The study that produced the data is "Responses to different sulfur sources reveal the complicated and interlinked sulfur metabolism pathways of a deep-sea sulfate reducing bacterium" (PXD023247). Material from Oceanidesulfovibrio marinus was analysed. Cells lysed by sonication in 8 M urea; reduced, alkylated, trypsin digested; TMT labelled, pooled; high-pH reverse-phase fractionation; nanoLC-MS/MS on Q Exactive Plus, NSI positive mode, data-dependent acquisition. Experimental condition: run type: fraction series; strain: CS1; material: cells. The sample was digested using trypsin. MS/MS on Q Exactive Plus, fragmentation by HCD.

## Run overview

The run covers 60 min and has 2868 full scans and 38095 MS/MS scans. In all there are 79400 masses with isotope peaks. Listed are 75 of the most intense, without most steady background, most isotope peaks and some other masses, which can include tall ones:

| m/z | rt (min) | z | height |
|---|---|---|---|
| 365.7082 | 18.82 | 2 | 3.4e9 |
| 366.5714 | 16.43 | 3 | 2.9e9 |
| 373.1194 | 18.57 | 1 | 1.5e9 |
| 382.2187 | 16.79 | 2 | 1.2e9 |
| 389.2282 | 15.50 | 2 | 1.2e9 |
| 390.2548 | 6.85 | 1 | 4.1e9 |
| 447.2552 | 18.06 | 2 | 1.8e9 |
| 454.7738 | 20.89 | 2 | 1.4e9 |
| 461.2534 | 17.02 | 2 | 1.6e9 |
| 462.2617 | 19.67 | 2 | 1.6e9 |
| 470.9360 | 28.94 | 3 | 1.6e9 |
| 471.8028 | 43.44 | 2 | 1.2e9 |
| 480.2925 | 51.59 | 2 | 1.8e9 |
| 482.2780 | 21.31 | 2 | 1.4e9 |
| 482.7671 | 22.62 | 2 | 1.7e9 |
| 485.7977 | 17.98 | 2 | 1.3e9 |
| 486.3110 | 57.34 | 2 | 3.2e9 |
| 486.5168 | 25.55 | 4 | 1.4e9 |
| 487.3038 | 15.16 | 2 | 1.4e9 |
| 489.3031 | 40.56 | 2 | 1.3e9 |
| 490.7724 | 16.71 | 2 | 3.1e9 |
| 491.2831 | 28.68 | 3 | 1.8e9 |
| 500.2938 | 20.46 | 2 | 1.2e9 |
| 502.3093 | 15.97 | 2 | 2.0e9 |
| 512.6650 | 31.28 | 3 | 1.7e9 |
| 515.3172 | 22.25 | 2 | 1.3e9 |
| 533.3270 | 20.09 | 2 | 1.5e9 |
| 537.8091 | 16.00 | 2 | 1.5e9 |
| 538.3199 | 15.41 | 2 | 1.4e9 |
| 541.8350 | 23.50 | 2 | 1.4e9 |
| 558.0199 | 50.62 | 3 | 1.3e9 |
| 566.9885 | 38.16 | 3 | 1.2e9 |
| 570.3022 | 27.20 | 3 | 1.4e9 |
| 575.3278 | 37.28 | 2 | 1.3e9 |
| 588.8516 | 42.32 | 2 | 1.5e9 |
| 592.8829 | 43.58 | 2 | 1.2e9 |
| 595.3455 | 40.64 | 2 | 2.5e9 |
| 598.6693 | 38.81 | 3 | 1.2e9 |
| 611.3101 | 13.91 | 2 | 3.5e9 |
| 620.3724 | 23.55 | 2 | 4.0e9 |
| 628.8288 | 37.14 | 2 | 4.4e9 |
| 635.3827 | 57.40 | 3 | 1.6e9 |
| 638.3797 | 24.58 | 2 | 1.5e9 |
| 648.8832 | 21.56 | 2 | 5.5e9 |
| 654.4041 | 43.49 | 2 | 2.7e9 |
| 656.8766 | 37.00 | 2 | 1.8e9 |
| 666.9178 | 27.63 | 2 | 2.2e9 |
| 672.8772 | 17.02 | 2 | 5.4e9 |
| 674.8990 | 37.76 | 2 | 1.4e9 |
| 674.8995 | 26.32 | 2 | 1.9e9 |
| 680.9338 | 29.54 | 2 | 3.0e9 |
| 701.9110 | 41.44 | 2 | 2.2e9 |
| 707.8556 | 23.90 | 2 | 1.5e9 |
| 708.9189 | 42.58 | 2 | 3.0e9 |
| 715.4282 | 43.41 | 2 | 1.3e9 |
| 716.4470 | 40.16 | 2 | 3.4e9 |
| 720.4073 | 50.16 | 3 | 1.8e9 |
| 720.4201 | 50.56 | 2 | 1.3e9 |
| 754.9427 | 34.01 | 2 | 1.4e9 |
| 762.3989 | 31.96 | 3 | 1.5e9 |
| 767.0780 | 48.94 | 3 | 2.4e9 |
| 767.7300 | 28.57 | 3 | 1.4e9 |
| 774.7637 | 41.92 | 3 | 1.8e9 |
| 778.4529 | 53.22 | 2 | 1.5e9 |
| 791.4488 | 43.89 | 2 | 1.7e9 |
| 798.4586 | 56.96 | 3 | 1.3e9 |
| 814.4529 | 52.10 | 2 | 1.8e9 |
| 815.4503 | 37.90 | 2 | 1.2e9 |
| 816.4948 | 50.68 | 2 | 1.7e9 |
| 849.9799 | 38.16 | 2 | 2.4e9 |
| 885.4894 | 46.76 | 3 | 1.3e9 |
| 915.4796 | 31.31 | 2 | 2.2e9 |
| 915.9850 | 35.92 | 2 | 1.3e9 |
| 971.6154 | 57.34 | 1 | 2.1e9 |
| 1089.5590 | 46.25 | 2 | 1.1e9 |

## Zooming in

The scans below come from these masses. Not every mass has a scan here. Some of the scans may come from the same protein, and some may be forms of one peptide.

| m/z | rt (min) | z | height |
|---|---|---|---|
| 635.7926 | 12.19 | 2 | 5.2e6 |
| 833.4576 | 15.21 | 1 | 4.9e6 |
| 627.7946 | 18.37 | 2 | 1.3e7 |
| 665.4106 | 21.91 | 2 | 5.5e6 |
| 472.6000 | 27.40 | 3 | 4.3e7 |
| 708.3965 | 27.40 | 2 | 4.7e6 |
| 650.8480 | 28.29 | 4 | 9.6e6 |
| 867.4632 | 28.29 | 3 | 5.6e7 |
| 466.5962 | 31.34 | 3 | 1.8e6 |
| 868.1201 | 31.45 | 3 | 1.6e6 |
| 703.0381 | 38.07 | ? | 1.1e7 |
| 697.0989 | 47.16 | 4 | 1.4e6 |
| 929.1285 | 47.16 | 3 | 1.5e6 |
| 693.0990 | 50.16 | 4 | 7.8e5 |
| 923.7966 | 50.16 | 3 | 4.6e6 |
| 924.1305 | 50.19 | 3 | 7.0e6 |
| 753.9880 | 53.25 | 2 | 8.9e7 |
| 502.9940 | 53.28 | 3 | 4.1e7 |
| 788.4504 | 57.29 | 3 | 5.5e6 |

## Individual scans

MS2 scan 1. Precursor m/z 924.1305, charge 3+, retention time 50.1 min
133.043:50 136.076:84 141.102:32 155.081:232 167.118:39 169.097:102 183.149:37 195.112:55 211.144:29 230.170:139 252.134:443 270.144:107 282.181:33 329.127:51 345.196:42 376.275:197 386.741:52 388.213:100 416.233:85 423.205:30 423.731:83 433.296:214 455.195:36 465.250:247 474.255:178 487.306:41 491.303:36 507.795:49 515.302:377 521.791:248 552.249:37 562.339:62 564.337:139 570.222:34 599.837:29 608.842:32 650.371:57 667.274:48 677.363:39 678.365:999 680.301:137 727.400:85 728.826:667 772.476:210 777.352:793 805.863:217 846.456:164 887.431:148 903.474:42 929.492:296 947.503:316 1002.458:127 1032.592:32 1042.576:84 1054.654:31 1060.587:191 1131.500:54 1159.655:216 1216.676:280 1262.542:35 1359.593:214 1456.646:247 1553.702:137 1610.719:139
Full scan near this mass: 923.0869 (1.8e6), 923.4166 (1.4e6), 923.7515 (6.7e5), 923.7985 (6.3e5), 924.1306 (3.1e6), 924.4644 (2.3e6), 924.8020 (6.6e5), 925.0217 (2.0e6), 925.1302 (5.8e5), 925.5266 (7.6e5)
Possible sequences:
1) (tmt)-DAVYPATLVGPPPMEDC(cam)YMGK(tmt) as its M+1 isotope, probability 99%
From: Menaquinone biosynthesis decarboxylase (E8L03_19460, A0ABX6NMV2)
Ion assignments: 678.365 -> b4; 777.352 -> y11 2+; 728.826 -> y10 2+; 252.134 -> internal GPP; 515.302 -> b3; 947.503 -> b7; 929.492 -> b7-H2O; 1216.676 -> b10; 1456.646 -> y10; 155.081 -> internal GP; 805.863 -> y12 2+; 1159.655 -> b9; 433.296 -> y2; 1359.593 -> y9; 376.275 -> y1; 1060.587 -> b8; 846.456 -> b6; 887.431 -> y5; 564.337 -> y3; 1610.719 -> y12; 230.170 -> cleaved tag; 680.301 -> y9 2+; 1553.702 -> y11; 1002.458 -> y6; 270.144 -> internal PAT; 169.097 -> internal PA; 727.400 -> y4; 416.233 -> b2; 136.076 -> imm(Y); 1042.576 -> b8-H2O; 650.371 -> a4; 195.112 -> internal PP; 1131.500 -> y7; 133.043 -> imm(C(cam)); 667.274 -> internal PPPMED; 345.196 -> b1; 487.306 -> a3; 167.118 -> internal PP-CO; 552.249 -> internal PPPME; 455.195 -> internal PPME; 1262.542 -> y8; 570.222 -> internal PPMED; 1032.592 -> a8; 141.102 -> internal PA-CO; 423.205 -> internal PPPM

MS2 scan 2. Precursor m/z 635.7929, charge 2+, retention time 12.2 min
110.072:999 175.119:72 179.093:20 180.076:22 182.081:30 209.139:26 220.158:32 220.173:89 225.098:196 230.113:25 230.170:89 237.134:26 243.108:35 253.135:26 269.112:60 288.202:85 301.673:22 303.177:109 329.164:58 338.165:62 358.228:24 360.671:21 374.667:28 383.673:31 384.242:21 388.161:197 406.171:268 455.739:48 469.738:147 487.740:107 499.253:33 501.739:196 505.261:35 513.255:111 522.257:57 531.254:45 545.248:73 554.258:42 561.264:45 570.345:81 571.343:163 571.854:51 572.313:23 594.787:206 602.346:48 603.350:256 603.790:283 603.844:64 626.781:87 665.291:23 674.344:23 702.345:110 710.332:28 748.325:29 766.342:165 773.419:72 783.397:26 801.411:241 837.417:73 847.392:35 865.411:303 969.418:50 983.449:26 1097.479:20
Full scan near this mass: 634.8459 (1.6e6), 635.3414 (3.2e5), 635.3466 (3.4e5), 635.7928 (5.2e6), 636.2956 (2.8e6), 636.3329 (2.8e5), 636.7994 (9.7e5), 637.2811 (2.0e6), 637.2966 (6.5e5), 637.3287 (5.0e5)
Possible sequences:
1) (tmt)-GAM(ox)C(cam)TVHSY, probability 99%
From: Glyceraldehyde-3-phosphate dehydrogenase (gap, A0A6P1ZJK8)
Ion assignments: 110.072 -> imm(H); 865.411 -> b6; 603.790 -> precursor-CH4SO 2+; 406.171 -> y3; 801.411 -> b6-CH4SO; 388.161 -> y3-H2O; 501.739 -> b7 2+; 225.098 -> internal HS; 766.342 -> b5; 702.345 -> b5-CH4SO; 230.170 -> cleaved tag; 626.781 -> precursor-H2O 2+; 545.248 -> b8 2+; 837.417 -> a6; 269.112 -> y2; 847.392 -> b6-H2O; 505.261 -> b3; 182.081 -> y1; 748.325 -> b5-H2O; 209.139 -> internal VH-CO; 237.134 -> internal VH; 358.228 -> b2; 665.291 -> b4

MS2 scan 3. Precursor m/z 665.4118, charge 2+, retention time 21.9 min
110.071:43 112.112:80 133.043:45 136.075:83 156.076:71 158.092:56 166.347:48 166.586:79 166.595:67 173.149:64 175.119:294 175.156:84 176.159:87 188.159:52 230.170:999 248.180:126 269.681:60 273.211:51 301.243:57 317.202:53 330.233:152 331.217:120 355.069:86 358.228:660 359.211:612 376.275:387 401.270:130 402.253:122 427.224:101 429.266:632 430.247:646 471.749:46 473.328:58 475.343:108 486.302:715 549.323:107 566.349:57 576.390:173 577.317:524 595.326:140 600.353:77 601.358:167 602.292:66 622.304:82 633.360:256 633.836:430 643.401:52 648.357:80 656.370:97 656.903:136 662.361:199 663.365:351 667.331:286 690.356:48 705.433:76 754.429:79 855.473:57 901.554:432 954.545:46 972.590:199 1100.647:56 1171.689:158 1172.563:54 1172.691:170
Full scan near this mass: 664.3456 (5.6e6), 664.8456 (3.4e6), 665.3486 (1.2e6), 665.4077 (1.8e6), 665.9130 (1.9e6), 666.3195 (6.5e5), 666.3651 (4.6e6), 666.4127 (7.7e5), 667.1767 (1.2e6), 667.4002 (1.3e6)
Possible sequences:
1) (tmt)-QAPVETVK(tmt), probability 99%
From: Menaquinone biosynthesis decarboxylase (E8L03_19460, A0ABX6NMV2)
Ion assignments: 230.170 -> cleaved tag; 358.228 -> b1; 429.266 -> b2; 901.554 -> y6; 376.275 -> y1; 972.590 -> y7; 576.390 -> y3; 330.233 -> a1; 656.903 -> precursor-NH3 2+; 401.270 -> a2; 475.343 -> y2; 754.429 -> b5; 705.433 -> y4; 855.473 -> b6; 954.545 -> b7

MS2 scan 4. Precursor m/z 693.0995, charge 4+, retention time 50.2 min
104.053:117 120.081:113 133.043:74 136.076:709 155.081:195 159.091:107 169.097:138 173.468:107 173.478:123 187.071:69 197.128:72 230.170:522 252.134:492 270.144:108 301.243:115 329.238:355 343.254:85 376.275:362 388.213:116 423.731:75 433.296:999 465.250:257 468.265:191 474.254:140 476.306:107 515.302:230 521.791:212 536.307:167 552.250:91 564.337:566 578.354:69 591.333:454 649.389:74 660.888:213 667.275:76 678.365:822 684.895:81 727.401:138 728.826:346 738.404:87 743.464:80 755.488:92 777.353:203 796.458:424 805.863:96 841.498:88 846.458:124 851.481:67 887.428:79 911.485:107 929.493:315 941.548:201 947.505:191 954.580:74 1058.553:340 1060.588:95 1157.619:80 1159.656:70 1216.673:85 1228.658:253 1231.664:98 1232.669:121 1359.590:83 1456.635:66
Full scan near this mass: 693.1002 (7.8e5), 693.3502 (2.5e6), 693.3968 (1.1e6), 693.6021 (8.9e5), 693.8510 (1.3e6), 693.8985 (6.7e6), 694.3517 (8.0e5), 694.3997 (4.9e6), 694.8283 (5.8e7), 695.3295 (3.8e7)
Possible sequences:
1) (tmt)-DAVYPATLVGPPPMEDC(cam)YMGK(tmt), probability 99%
From: Menaquinone biosynthesis decarboxylase (E8L03_19460, A0ABX6NMV2)
Ion assignments: 433.296 -> y2; 678.365 -> b4; 136.076 -> imm(Y); 564.337 -> y3; 230.170 -> cleaved tag; 252.134 -> internal GPP; 376.275 -> y1; 728.826 -> y10 2+; 929.493 -> b7-H2O; 515.302 -> b3; 777.353 -> y11 2+; 155.081 -> internal GP; 947.505 -> b7; 169.097 -> internal PA; 727.401 -> y4; 846.458 -> b6; 104.053 -> imm(M); 270.144 -> internal PAT; 805.863 -> y12 2+; 1060.588 -> b8; 552.250 -> internal PPPME; 1216.673 -> b10; 1359.590 -> y9; 887.428 -> y5; 667.275 -> internal PPPMED; 133.043 -> imm(C(cam)); 1159.656 -> b9; 1456.635 -> y10
Further peaks fit a co-eluting peptide: (tmt)-VFDFIC(cam)K(tmt), 2+, precursor 693.90. Ions: 476.306 -> b2; 536.307 -> y2; 591.333 -> b3; 649.389 -> y3; 738.404 -> b4; 796.458 -> y4; 851.481 -> b5; 911.485 -> y5; 1058.553 -> y6

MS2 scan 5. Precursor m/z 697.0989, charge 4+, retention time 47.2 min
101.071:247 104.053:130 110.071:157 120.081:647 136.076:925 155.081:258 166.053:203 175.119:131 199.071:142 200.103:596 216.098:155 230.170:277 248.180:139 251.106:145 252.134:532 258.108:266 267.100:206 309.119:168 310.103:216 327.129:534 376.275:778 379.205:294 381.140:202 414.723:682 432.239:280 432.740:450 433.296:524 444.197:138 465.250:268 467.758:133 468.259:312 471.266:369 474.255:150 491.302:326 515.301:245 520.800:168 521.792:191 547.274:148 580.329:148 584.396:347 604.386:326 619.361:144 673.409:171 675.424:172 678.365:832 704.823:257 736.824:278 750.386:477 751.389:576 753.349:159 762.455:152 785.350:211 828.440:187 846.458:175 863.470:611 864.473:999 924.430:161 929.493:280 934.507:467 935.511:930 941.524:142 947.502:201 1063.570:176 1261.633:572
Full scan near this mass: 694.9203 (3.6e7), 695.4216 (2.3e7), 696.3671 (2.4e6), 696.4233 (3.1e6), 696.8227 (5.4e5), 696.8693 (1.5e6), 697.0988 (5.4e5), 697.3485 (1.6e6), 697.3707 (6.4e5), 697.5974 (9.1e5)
Compared with scan 4, this peptide measures about 16.00 Da heavier. Recurring here: that scan's b3, b4, b6, b7, y1 and y2. Shifted by that mass, divided by the ion's charge: scan 4's y3 to 580.329, y10 2+ to 736.824, y11 2+ to 785.350.
Possible sequences:
1) (tmt)-DAVYPATLVGPPPMEDC(cam)YM(ox)GK(tmt), probability 80%
2) (tmt)-DAVYPATLVGPPPM(ox)EDC(cam)YMGK(tmt), probability 10%
From: Menaquinone biosynthesis decarboxylase (E8L03_19460, A0ABX6NMV2)
Ion assignments for the first candidate: 136.076 -> imm(Y); 678.365 -> b4; 376.275 -> y1; 252.134 -> internal GPP; 433.296 -> y2; 929.493 -> b7-H2O; 736.824 -> y10 2+; 230.170 -> cleaved tag; 704.823 -> y10-CH4SO 2+; 515.301 -> b3; 785.350 -> y11 2+; 947.502 -> b7; 828.440 -> b6-H2O; 846.458 -> b6; 753.349 -> y11-CH4SO 2+; 580.329 -> y3; 104.053 -> imm(M)

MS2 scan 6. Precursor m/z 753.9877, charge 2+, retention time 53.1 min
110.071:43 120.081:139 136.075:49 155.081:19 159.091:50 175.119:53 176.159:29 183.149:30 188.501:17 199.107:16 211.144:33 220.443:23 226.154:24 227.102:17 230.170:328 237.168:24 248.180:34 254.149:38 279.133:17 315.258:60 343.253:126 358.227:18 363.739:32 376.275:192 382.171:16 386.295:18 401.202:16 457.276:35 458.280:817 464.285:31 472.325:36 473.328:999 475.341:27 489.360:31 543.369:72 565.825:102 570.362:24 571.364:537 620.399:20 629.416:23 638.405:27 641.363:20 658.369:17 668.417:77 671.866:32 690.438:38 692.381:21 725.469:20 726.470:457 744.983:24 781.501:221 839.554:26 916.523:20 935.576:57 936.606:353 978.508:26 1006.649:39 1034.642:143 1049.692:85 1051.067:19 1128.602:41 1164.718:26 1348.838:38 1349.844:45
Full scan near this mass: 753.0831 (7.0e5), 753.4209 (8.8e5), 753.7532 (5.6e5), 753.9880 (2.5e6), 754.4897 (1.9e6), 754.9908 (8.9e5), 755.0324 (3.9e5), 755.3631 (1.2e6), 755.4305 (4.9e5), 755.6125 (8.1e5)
Possible sequences:
1) (tmt)-LDIPLPGVPK(tmt), probability 99%
From: Menaquinone biosynthesis decarboxylase (E8L03_19460, A0ABX6NMV2)
Ion assignments: 473.328 -> y2; 458.280 -> b2; 571.364 -> b3; 726.470 -> y5; 936.606 -> y7; 230.170 -> cleaved tag; 781.501 -> b5; 376.275 -> y1; 1034.642 -> b8; 343.253 -> b1; 1049.692 -> y8; 668.417 -> b4; 543.369 -> a3; 315.258 -> a1; 935.576 -> b7; 1006.649 -> a8; 254.149 -> internal PGV; 211.144 -> internal IP; 363.739 -> y5 2+; 464.285 -> internal PLPGV; 183.149 -> internal IP-CO; 839.554 -> y6; 1164.718 -> y9; 744.983 -> precursor-H2O 2+; 629.416 -> y4; 155.081 -> internal PG

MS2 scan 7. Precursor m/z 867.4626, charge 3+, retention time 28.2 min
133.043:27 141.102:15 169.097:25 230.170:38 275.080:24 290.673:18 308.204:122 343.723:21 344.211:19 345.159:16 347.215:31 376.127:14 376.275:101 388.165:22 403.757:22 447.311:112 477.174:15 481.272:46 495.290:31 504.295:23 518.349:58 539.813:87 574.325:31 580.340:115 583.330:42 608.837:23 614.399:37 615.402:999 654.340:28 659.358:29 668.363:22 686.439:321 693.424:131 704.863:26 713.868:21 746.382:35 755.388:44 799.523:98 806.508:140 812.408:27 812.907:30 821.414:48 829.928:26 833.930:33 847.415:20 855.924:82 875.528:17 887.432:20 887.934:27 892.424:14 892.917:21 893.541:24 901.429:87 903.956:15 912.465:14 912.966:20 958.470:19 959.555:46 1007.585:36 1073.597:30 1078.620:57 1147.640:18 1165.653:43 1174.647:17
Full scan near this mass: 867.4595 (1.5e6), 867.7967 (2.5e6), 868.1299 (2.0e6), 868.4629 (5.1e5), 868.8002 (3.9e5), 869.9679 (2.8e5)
Possible sequences:
1) (tmt)-NHVIISNASC(cam)TTNC(cam)LAPAAK(tmt), probability 99%
From: Glyceraldehyde-3-phosphate dehydrogenase (gap, A0A6P1ZJK8)
Ion assignments: 615.402 -> y4; 686.439 -> y5; 806.508 -> b5; 693.424 -> b4; 308.204 -> y4 2+; 580.340 -> b3; 447.311 -> y2; 376.275 -> y1; 799.523 -> y6; 901.429 -> b14 2+; 539.813 -> b8 2+; 518.349 -> y3; 1078.620 -> b8; 821.414 -> b13 2+; 959.555 -> y7; 481.272 -> b2; 755.388 -> b12-H2O 2+; 1165.653 -> b9; 583.330 -> b9 2+; 230.170 -> cleaved tag; 1007.585 -> b7; 574.325 -> b9-H2O 2+; 347.215 -> b4 2+; 495.290 -> b7-H2O 2+; 1073.597 -> y8; 812.907 -> b13-NH3 2+; 654.340 -> b10-H2O 2+; 812.408 -> b13-H2O 2+; 133.043 -> imm(C(cam)); 704.863 -> b11-H2O 2+; 169.097 -> internal AP; 275.080 -> internal NC(cam); 893.541 -> b6; 504.295 -> b7 2+; 403.757 -> b5 2+; 388.165 -> internal NC(cam)L; 343.723 -> y5 2+; 892.917 -> b14-NH3 2+; 713.868 -> b11 2+; 344.211 -> b1; 1147.640 -> b9-H2O; 290.673 -> b3 2+; 875.528 -> b6-H2O; 1174.647 -> y9; 345.159 -> internal C(cam)LA; 477.174 -> internal C(cam)TTN; 141.102 -> internal AP-CO; 892.424 -> b14-H2O 2+; 376.127 -> internal TNC(cam)

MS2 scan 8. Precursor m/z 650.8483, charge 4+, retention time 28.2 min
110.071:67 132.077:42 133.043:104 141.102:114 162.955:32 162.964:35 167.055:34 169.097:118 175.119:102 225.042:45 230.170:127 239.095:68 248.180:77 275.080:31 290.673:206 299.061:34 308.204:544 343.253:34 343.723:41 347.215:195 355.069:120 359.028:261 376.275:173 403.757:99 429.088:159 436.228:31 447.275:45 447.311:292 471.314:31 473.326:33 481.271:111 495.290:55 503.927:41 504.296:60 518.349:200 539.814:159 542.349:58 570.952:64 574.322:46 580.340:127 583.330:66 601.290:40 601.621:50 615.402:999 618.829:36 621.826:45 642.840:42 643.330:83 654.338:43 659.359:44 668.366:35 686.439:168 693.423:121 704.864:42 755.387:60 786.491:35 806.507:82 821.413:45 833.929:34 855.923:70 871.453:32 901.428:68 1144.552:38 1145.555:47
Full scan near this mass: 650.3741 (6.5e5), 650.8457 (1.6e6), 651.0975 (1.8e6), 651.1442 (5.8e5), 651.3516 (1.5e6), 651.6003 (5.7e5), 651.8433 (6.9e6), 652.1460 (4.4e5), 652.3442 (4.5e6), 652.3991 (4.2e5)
Same neutral mass as scan 7, in a different charge state and at about the same time. Shared peaks include that scan's b14 2+, y1, y2, y3, y4, y4 2+, y5 and y5 2+.
Possible sequences:
1) (tmt)-NHVIISNASC(cam)TTNC(cam)LAPAAK(tmt), probability 99%
From: Glyceraldehyde-3-phosphate dehydrogenase (gap, A0A6P1ZJK8)
Ion assignments: 615.402 -> y4; 308.204 -> y4 2+; 447.311 -> y2; 290.673 -> b3 2+; 518.349 -> y3; 347.215 -> b4 2+; 376.275 -> y1; 686.439 -> y5; 539.814 -> b8 2+; 230.170 -> cleaved tag; 580.340 -> b3; 693.423 -> b4; 169.097 -> internal AP; 141.102 -> internal AP-CO; 481.271 -> b2; 133.043 -> imm(C(cam)); 403.757 -> b5 2+; 806.507 -> b5; 901.428 -> b14 2+; 110.071 -> imm(H); 583.330 -> b9 2+; 504.296 -> b7 2+; 755.387 -> b12-H2O 2+; 495.290 -> b7-H2O 2+; 574.322 -> b9-H2O 2+; 821.413 -> b13 2+; 447.275 -> b6 2+; 654.338 -> b10-H2O 2+; 704.864 -> b11-H2O 2+; 343.723 -> y5 2+; 275.080 -> internal NC(cam)

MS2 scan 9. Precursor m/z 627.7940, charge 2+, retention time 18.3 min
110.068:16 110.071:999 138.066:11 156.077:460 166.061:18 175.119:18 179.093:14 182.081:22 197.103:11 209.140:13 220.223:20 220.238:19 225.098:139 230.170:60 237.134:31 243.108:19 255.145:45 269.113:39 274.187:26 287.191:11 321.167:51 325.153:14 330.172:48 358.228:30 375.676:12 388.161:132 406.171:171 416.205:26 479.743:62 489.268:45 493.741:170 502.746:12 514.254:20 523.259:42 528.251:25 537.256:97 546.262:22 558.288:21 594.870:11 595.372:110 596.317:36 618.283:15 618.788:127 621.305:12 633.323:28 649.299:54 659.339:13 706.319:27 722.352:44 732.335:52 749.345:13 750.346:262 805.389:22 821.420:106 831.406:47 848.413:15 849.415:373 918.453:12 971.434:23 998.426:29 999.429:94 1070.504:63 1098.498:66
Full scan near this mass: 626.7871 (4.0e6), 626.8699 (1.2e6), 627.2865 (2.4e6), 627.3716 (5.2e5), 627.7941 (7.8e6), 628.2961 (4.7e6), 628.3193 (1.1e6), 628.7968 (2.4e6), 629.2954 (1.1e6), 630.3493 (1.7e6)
Relative to scan 2, the neutral mass is about 16.00 Da lighter. The peaks in common include that scan's b2, y1, y2 and y3. Shifted by that mass, divided by the ion's charge: that scan's b3 to 489.268, b4 to 649.299, b5 to 750.346, b6 to 849.415, b7 2+ to 493.741.
Possible sequences:
1) (tmt)-GAMC(cam)TVHSY, probability 99%
From: Glyceraldehyde-3-phosphate dehydrogenase (gap, A0A6P1ZJK8)
Ion assignments: 110.071 -> imm(H); 849.415 -> b6; 750.346 -> b5; 406.171 -> y3; 493.741 -> b7 2+; 225.098 -> internal HS; 388.161 -> y3-H2O; 618.788 -> precursor-H2O 2+; 821.420 -> a6; 537.256 -> b8 2+; 230.170 -> cleaved tag; 649.299 -> b4; 732.335 -> b5-H2O; 831.406 -> b6-H2O; 489.268 -> b3; 722.352 -> a5; 269.113 -> y2; 237.134 -> internal VH; 358.228 -> b2; 528.251 -> b8-H2O 2+; 182.081 -> y1; 209.140 -> internal VH-CO; 621.305 -> a4; 197.103 -> internal HS-CO; 287.191 -> b1

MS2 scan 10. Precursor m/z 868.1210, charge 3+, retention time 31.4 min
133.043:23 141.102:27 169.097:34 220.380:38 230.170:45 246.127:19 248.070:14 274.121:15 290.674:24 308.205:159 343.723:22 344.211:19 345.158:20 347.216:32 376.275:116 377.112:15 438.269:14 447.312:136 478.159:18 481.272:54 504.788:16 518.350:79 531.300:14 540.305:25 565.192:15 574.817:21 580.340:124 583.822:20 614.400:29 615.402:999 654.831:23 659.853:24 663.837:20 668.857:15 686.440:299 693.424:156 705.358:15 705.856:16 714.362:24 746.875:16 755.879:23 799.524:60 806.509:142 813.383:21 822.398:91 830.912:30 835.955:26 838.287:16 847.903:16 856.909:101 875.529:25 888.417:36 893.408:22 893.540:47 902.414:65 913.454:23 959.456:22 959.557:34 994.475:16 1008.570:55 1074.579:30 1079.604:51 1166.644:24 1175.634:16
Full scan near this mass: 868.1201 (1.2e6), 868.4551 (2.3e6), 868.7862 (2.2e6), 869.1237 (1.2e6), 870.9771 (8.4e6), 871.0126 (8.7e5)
Possible sequences:
1) (tmt)-NHVIISN(deam)ASC(cam)TTNC(cam)LAPAAK(tmt) as its M+1 isotope, probability 90%
From: Glyceraldehyde-3-phosphate dehydrogenase (gap, A0A6P1ZJK8)
Ion assignments: 615.402 -> y4; 686.440 -> y5; 308.205 -> y4 2+; 693.424 -> b4; 806.509 -> b5; 447.312 -> y2; 580.340 -> b3; 376.275 -> y1; 518.350 -> y3; 799.524 -> y6; 1008.570 -> b7; 481.272 -> b2; 1079.604 -> b8; 893.540 -> b6; 230.170 -> cleaved tag; 959.557 -> y7; 169.097 -> internal AP; 347.216 -> b4 2+; 141.102 -> internal AP-CO; 540.305 -> b8 2+; 875.529 -> b6-H2O; 1166.644 -> b9; 290.674 -> b3 2+; 714.362 -> b11 2+; 133.043 -> imm(C(cam)); 755.879 -> b12-H2O 2+; 654.831 -> b10-H2O 2+; 343.723 -> y5 2+; 893.408 -> b14-NH3 2+; 574.817 -> b9-H2O 2+; 663.837 -> b10 2+; 583.822 -> b9 2+; 345.158 -> internal C(cam)LA; 344.211 -> b1; 246.127 -> internal C(cam)L-CO; 705.856 -> b11-H2O 2+ isotope; 504.788 -> b7 2+; 705.358 -> b11-H2O 2+; 274.121 -> internal C(cam)L; 248.070 -> internal SC(cam); 438.269 -> b6-H2O 2+; 531.300 -> b8-H2O 2+

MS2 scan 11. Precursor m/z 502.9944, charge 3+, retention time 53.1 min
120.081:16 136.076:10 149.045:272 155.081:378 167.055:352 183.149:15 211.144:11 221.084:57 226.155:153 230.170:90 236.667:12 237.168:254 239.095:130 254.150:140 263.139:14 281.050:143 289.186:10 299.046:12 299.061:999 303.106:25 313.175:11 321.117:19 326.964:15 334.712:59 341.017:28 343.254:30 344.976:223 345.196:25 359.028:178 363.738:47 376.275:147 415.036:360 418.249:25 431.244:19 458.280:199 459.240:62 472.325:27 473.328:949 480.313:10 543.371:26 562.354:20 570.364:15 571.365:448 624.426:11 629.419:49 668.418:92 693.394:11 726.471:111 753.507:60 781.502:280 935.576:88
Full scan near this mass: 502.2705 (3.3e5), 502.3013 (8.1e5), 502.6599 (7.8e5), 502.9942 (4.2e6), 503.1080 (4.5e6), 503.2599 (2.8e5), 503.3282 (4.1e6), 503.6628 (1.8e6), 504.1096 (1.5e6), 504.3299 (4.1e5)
The same neutral mass as scan 6, at another charge and at about the same time. Shared peaks include that scan's b4, b5, b7, y1, y2, y4, y5 and y5 2+.
Possible sequences:
1) (tmt)-LDIPLPGVPK(tmt), probability 99%
From: Menaquinone biosynthesis decarboxylase (E8L03_19460, A0ABX6NMV2)
Ion assignments: 473.328 -> y2; 571.365 -> b3; 155.081 -> internal PG; 781.502 -> b5; 237.168 -> y2 2+; 458.280 -> b2; 376.275 -> y1; 254.150 -> internal PGV; 726.471 -> y5; 668.418 -> b4; 230.170 -> cleaved tag; 935.576 -> b7; 753.507 -> a5; 629.419 -> y4; 363.738 -> y5 2+; 343.254 -> b1; 543.371 -> a3; 183.149 -> internal IP-CO; 211.144 -> internal IP

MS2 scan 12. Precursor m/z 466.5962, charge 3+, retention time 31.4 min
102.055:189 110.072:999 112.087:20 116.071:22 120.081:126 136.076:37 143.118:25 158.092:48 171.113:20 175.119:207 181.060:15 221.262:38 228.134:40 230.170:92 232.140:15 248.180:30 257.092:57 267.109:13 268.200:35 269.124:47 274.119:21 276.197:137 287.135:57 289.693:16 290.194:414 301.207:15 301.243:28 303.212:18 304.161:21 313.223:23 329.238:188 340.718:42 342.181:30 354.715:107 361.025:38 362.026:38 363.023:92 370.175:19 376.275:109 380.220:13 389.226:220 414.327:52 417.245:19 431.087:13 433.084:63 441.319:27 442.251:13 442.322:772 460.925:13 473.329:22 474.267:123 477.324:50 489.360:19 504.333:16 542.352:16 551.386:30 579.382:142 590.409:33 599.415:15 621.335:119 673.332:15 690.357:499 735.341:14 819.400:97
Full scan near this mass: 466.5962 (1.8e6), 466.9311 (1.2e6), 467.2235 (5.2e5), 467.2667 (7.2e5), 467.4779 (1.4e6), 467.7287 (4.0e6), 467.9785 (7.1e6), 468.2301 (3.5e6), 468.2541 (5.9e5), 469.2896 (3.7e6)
Possible sequences:
1) (tmt)-VIHES(-h2o)FGIER, probability 90%
From: Glyceraldehyde-3-phosphate dehydrogenase (gap, A0A6P1ZJK8)
Ion assignments: 110.072 -> imm(H); 442.322 -> b2; 690.357 -> y6; 290.194 -> b3 2+; 389.226 -> b5 2+; 175.119 -> y1; 102.055 -> imm(E); 329.238 -> b1; 579.382 -> b3; 120.081 -> imm(F); 474.267 -> y4; 621.335 -> y5; 354.715 -> b4 2+; 819.400 -> y7; 230.170 -> cleaved tag; 287.135 -> y2-NH3; 414.327 -> a2; 158.092 -> y1-NH3; 551.386 -> a3; 301.243 -> a1; 143.118 -> internal GI-CO; 304.161 -> y2; 274.119 -> internal S(-h2o)FG; 171.113 -> internal GI; 112.087 -> imm(R-NH3); 417.245 -> y3; 673.332 -> y6-NH3; 460.925 -> precursor-NH3 3+; 380.220 -> b5-H2O 2+; 267.109 -> internal HE

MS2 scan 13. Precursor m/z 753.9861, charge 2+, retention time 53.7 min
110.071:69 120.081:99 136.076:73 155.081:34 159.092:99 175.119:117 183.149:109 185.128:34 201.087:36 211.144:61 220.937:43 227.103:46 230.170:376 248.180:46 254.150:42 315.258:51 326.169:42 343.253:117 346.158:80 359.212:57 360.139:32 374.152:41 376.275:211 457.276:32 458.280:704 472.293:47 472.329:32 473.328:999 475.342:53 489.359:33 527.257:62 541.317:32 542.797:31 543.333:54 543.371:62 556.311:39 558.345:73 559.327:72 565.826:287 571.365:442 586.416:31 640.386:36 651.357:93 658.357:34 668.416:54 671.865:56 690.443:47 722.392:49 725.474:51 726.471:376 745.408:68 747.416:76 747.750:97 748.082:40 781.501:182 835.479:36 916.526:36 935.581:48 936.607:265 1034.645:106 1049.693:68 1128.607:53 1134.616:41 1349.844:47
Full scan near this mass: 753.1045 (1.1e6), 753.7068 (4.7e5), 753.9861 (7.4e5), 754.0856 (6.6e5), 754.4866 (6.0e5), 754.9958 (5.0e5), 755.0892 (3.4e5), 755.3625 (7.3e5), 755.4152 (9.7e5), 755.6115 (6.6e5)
Same precursor as scan 6. Recurring here: scan 6's b5, b7, b8, y1, y2, y5, y7 and y8.
Possible sequences:
1) (tmt)-LDIPLPGVPK(tmt), probability 99%
From: Menaquinone biosynthesis decarboxylase (E8L03_19460, A0ABX6NMV2)
Ion assignments: 473.328 -> y2; 458.280 -> b2; 571.365 -> b3; 726.471 -> y5; 230.170 -> cleaved tag; 936.607 -> y7; 376.275 -> y1; 781.501 -> b5; 343.253 -> b1; 183.149 -> internal IP-CO; 1034.645 -> b8; 1049.693 -> y8; 543.371 -> a3; 211.144 -> internal IP; 668.416 -> b4; 315.258 -> a1; 935.581 -> b7; 326.169 -> internal DIP; 254.150 -> internal PGV; 155.081 -> internal PG

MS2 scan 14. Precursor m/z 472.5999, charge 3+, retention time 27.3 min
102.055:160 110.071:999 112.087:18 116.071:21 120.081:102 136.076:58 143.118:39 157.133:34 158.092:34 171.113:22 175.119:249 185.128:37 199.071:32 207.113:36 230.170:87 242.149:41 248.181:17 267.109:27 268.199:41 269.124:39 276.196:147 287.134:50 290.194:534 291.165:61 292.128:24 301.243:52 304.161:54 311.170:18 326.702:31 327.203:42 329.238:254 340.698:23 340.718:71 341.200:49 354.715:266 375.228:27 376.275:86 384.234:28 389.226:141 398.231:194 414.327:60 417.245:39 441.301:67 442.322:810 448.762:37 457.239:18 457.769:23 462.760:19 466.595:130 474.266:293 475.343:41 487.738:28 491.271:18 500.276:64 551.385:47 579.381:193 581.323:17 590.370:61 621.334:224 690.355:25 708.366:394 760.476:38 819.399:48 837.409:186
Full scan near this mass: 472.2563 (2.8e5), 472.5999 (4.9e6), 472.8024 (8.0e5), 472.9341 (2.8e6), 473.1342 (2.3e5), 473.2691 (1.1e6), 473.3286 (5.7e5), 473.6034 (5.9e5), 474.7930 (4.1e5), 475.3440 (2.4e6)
Relative to scan 12, this peptide measures about 18.01 Da heavier. The peaks in common include that scan's b3, b3 2+, b4 2+, y1, y2, y3, y4 and y5. Shifted by that mass, divided by the ion's charge: scan 12's b5 2+ to 398.231, y6 to 708.366, y7 to 837.409.
Possible sequences:
1) (tmt)-VIHESFGIER, probability 99%
From: Glyceraldehyde-3-phosphate dehydrogenase (gap, A0A6P1ZJK8)
Ion assignments: 110.071 -> imm(H); 442.322 -> b2; 290.194 -> b3 2+; 708.366 -> y6; 474.266 -> y4; 354.715 -> b4 2+; 329.238 -> b1; 175.119 -> y1; 621.334 -> y5; 398.231 -> b5 2+; 579.381 -> b3; 837.409 -> y7; 102.055 -> imm(E); 389.226 -> b5-H2O 2+; 466.595 -> precursor-H2O 3+; 120.081 -> imm(F); 230.170 -> cleaved tag; 500.276 -> b7 2+; 414.327 -> a2; 304.161 -> y2; 301.243 -> a1; 287.134 -> y2-NH3; 819.399 -> y7-H2O; 551.385 -> a3; 417.245 -> y3; 143.118 -> internal GI-CO; 158.092 -> y1-NH3; 487.738 -> y8 2+; 267.109 -> internal HE; 690.355 -> y6-H2O; 292.128 -> internal SFG; 171.113 -> internal GI; 462.760 -> b6-H2O 2+; 457.239 -> y4-NH3; 311.170 -> y5 2+; 491.271 -> b7-H2O 2+; 112.087 -> imm(R-NH3)

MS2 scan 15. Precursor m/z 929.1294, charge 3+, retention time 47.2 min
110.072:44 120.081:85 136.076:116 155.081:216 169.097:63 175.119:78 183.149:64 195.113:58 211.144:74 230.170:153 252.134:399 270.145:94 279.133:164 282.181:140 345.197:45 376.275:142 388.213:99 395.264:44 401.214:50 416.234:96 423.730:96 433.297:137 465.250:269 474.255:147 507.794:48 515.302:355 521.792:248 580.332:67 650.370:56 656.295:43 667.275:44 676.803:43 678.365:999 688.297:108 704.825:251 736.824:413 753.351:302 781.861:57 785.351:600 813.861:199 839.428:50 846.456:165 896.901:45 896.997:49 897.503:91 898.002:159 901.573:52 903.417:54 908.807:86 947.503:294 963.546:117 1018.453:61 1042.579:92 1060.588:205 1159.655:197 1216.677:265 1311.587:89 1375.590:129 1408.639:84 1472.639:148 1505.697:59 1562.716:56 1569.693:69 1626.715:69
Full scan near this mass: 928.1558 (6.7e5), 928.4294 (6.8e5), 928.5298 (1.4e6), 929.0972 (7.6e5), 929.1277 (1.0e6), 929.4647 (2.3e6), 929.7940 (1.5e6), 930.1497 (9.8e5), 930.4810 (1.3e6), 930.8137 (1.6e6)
Compared with scan 4, this peptide measures about 16.00 Da heavier. Recurring here: scan 4's b4, b6, b7, b8, b9, b10, y1 and y2. Moved by the same mass, divided by the ion's charge: scan 4's y3 to 580.332, y9 to 1375.590, y10 to 1472.639, y10 2+ to 736.824, y11 2+ to 785.351.
Possible sequences:
1) (tmt)-DAVYPATLVGPPPMEDC(cam)YM(ox)GK(tmt), probability 99%
From: Menaquinone biosynthesis decarboxylase (E8L03_19460, A0ABX6NMV2)
Ion assignments: 678.365 -> b4; 785.351 -> y11 2+; 736.824 -> y10 2+; 252.134 -> internal GPP; 515.302 -> b3; 753.351 -> y11-CH4SO 2+; 947.503 -> b7; 1216.677 -> b10; 704.825 -> y10-CH4SO 2+; 155.081 -> internal GP; 1060.588 -> b8; 813.861 -> y12 2+; 1159.655 -> b9; 846.456 -> b6; 230.170 -> cleaved tag; 1472.639 -> y10; 376.275 -> y1; 433.297 -> y2; 1375.590 -> y9; 136.076 -> imm(Y); 688.297 -> y9 2+; 416.234 -> b2; 270.145 -> internal PAT; 1042.579 -> b8-H2O; 1311.587 -> y9-CH4SO; 1408.639 -> y10-CH4SO; 1569.693 -> y11; 1626.715 -> y12; 580.332 -> y3; 169.097 -> internal PA; 1018.453 -> y6; 1505.697 -> y11-CH4SO; 195.113 -> internal PP; 781.861 -> y12-CH4SO 2+; 1562.716 -> y12-CH4SO; 650.370 -> a4; 839.428 -> y5-CH4SO; 345.197 -> b1; 667.275 -> internal PPPMED; 656.295 -> y9-CH4SO 2+

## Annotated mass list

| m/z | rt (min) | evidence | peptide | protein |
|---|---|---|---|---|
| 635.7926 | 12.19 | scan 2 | (tmt)-GAM(ox)C(cam)TVHSY | gap |
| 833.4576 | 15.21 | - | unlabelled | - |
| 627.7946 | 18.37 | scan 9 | (tmt)-GAMC(cam)TVHSY | gap |
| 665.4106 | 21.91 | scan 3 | (tmt)-QAPVETVK(tmt) | Menaquinone biosynthesis decarboxylase (A0ABX6NMV2) |
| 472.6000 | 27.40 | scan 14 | (tmt)-VIHESFGIER | gap |
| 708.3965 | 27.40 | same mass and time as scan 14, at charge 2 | (tmt)-VIHESFGIER | gap |
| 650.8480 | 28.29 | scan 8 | (tmt)-NHVIISNASC(cam)TTNC(cam)LAPAAK(tmt) | gap |
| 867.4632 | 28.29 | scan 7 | (tmt)-NHVIISNASC(cam)TTNC(cam)LAPAAK(tmt) | gap |
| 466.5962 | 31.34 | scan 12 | (tmt)-VIHES(-h2o)FGIER | gap |
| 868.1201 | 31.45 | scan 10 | (tmt)-NHVIISN(deam)ASC(cam)TTNC(cam)LAPAAK(tmt) as its M+1 isotope | gap |
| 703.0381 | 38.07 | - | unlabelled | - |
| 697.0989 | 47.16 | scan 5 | (tmt)-DAVYPATLVGPPPMEDC(cam)YM(ox)GK(tmt) (site uncertain) | Menaquinone biosynthesis decarboxylase (A0ABX6NMV2) |
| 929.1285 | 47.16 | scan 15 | (tmt)-DAVYPATLVGPPPMEDC(cam)YM(ox)GK(tmt) | Menaquinone biosynthesis decarboxylase (A0ABX6NMV2) |
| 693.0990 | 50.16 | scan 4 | (tmt)-DAVYPATLVGPPPMEDC(cam)YMGK(tmt) | Menaquinone biosynthesis decarboxylase (A0ABX6NMV2) |
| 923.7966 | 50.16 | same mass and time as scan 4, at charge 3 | (tmt)-DAVYPATLVGPPPMEDC(cam)YMGK(tmt) | Menaquinone biosynthesis decarboxylase (A0ABX6NMV2) |
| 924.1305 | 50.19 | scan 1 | (tmt)-DAVYPATLVGPPPMEDC(cam)YMGK(tmt) as its M+1 isotope | Menaquinone biosynthesis decarboxylase (A0ABX6NMV2) |
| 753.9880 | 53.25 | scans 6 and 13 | (tmt)-LDIPLPGVPK(tmt) | Menaquinone biosynthesis decarboxylase (A0ABX6NMV2) |
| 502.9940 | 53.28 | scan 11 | (tmt)-LDIPLPGVPK(tmt) | Menaquinone biosynthesis decarboxylase (A0ABX6NMV2) |
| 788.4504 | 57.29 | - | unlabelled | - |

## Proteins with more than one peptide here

- Scans 1, 3, 4, 5, 6, 11, 13 and 15: 3 peptides of Menaquinone biosynthesis decarboxylase (E8L03_19460, A0ABX6NMV2). These scans cover residues 242-249, 306-326 and 479-488 of its 495 residues.
- Scans 2, 7, 8, 9, 10, 12 and 14: 3 peptides of Glyceraldehyde-3-phosphate dehydrogenase (gap, A0A6P1ZJK8). These scans cover residues 146-184 of its 338 residues.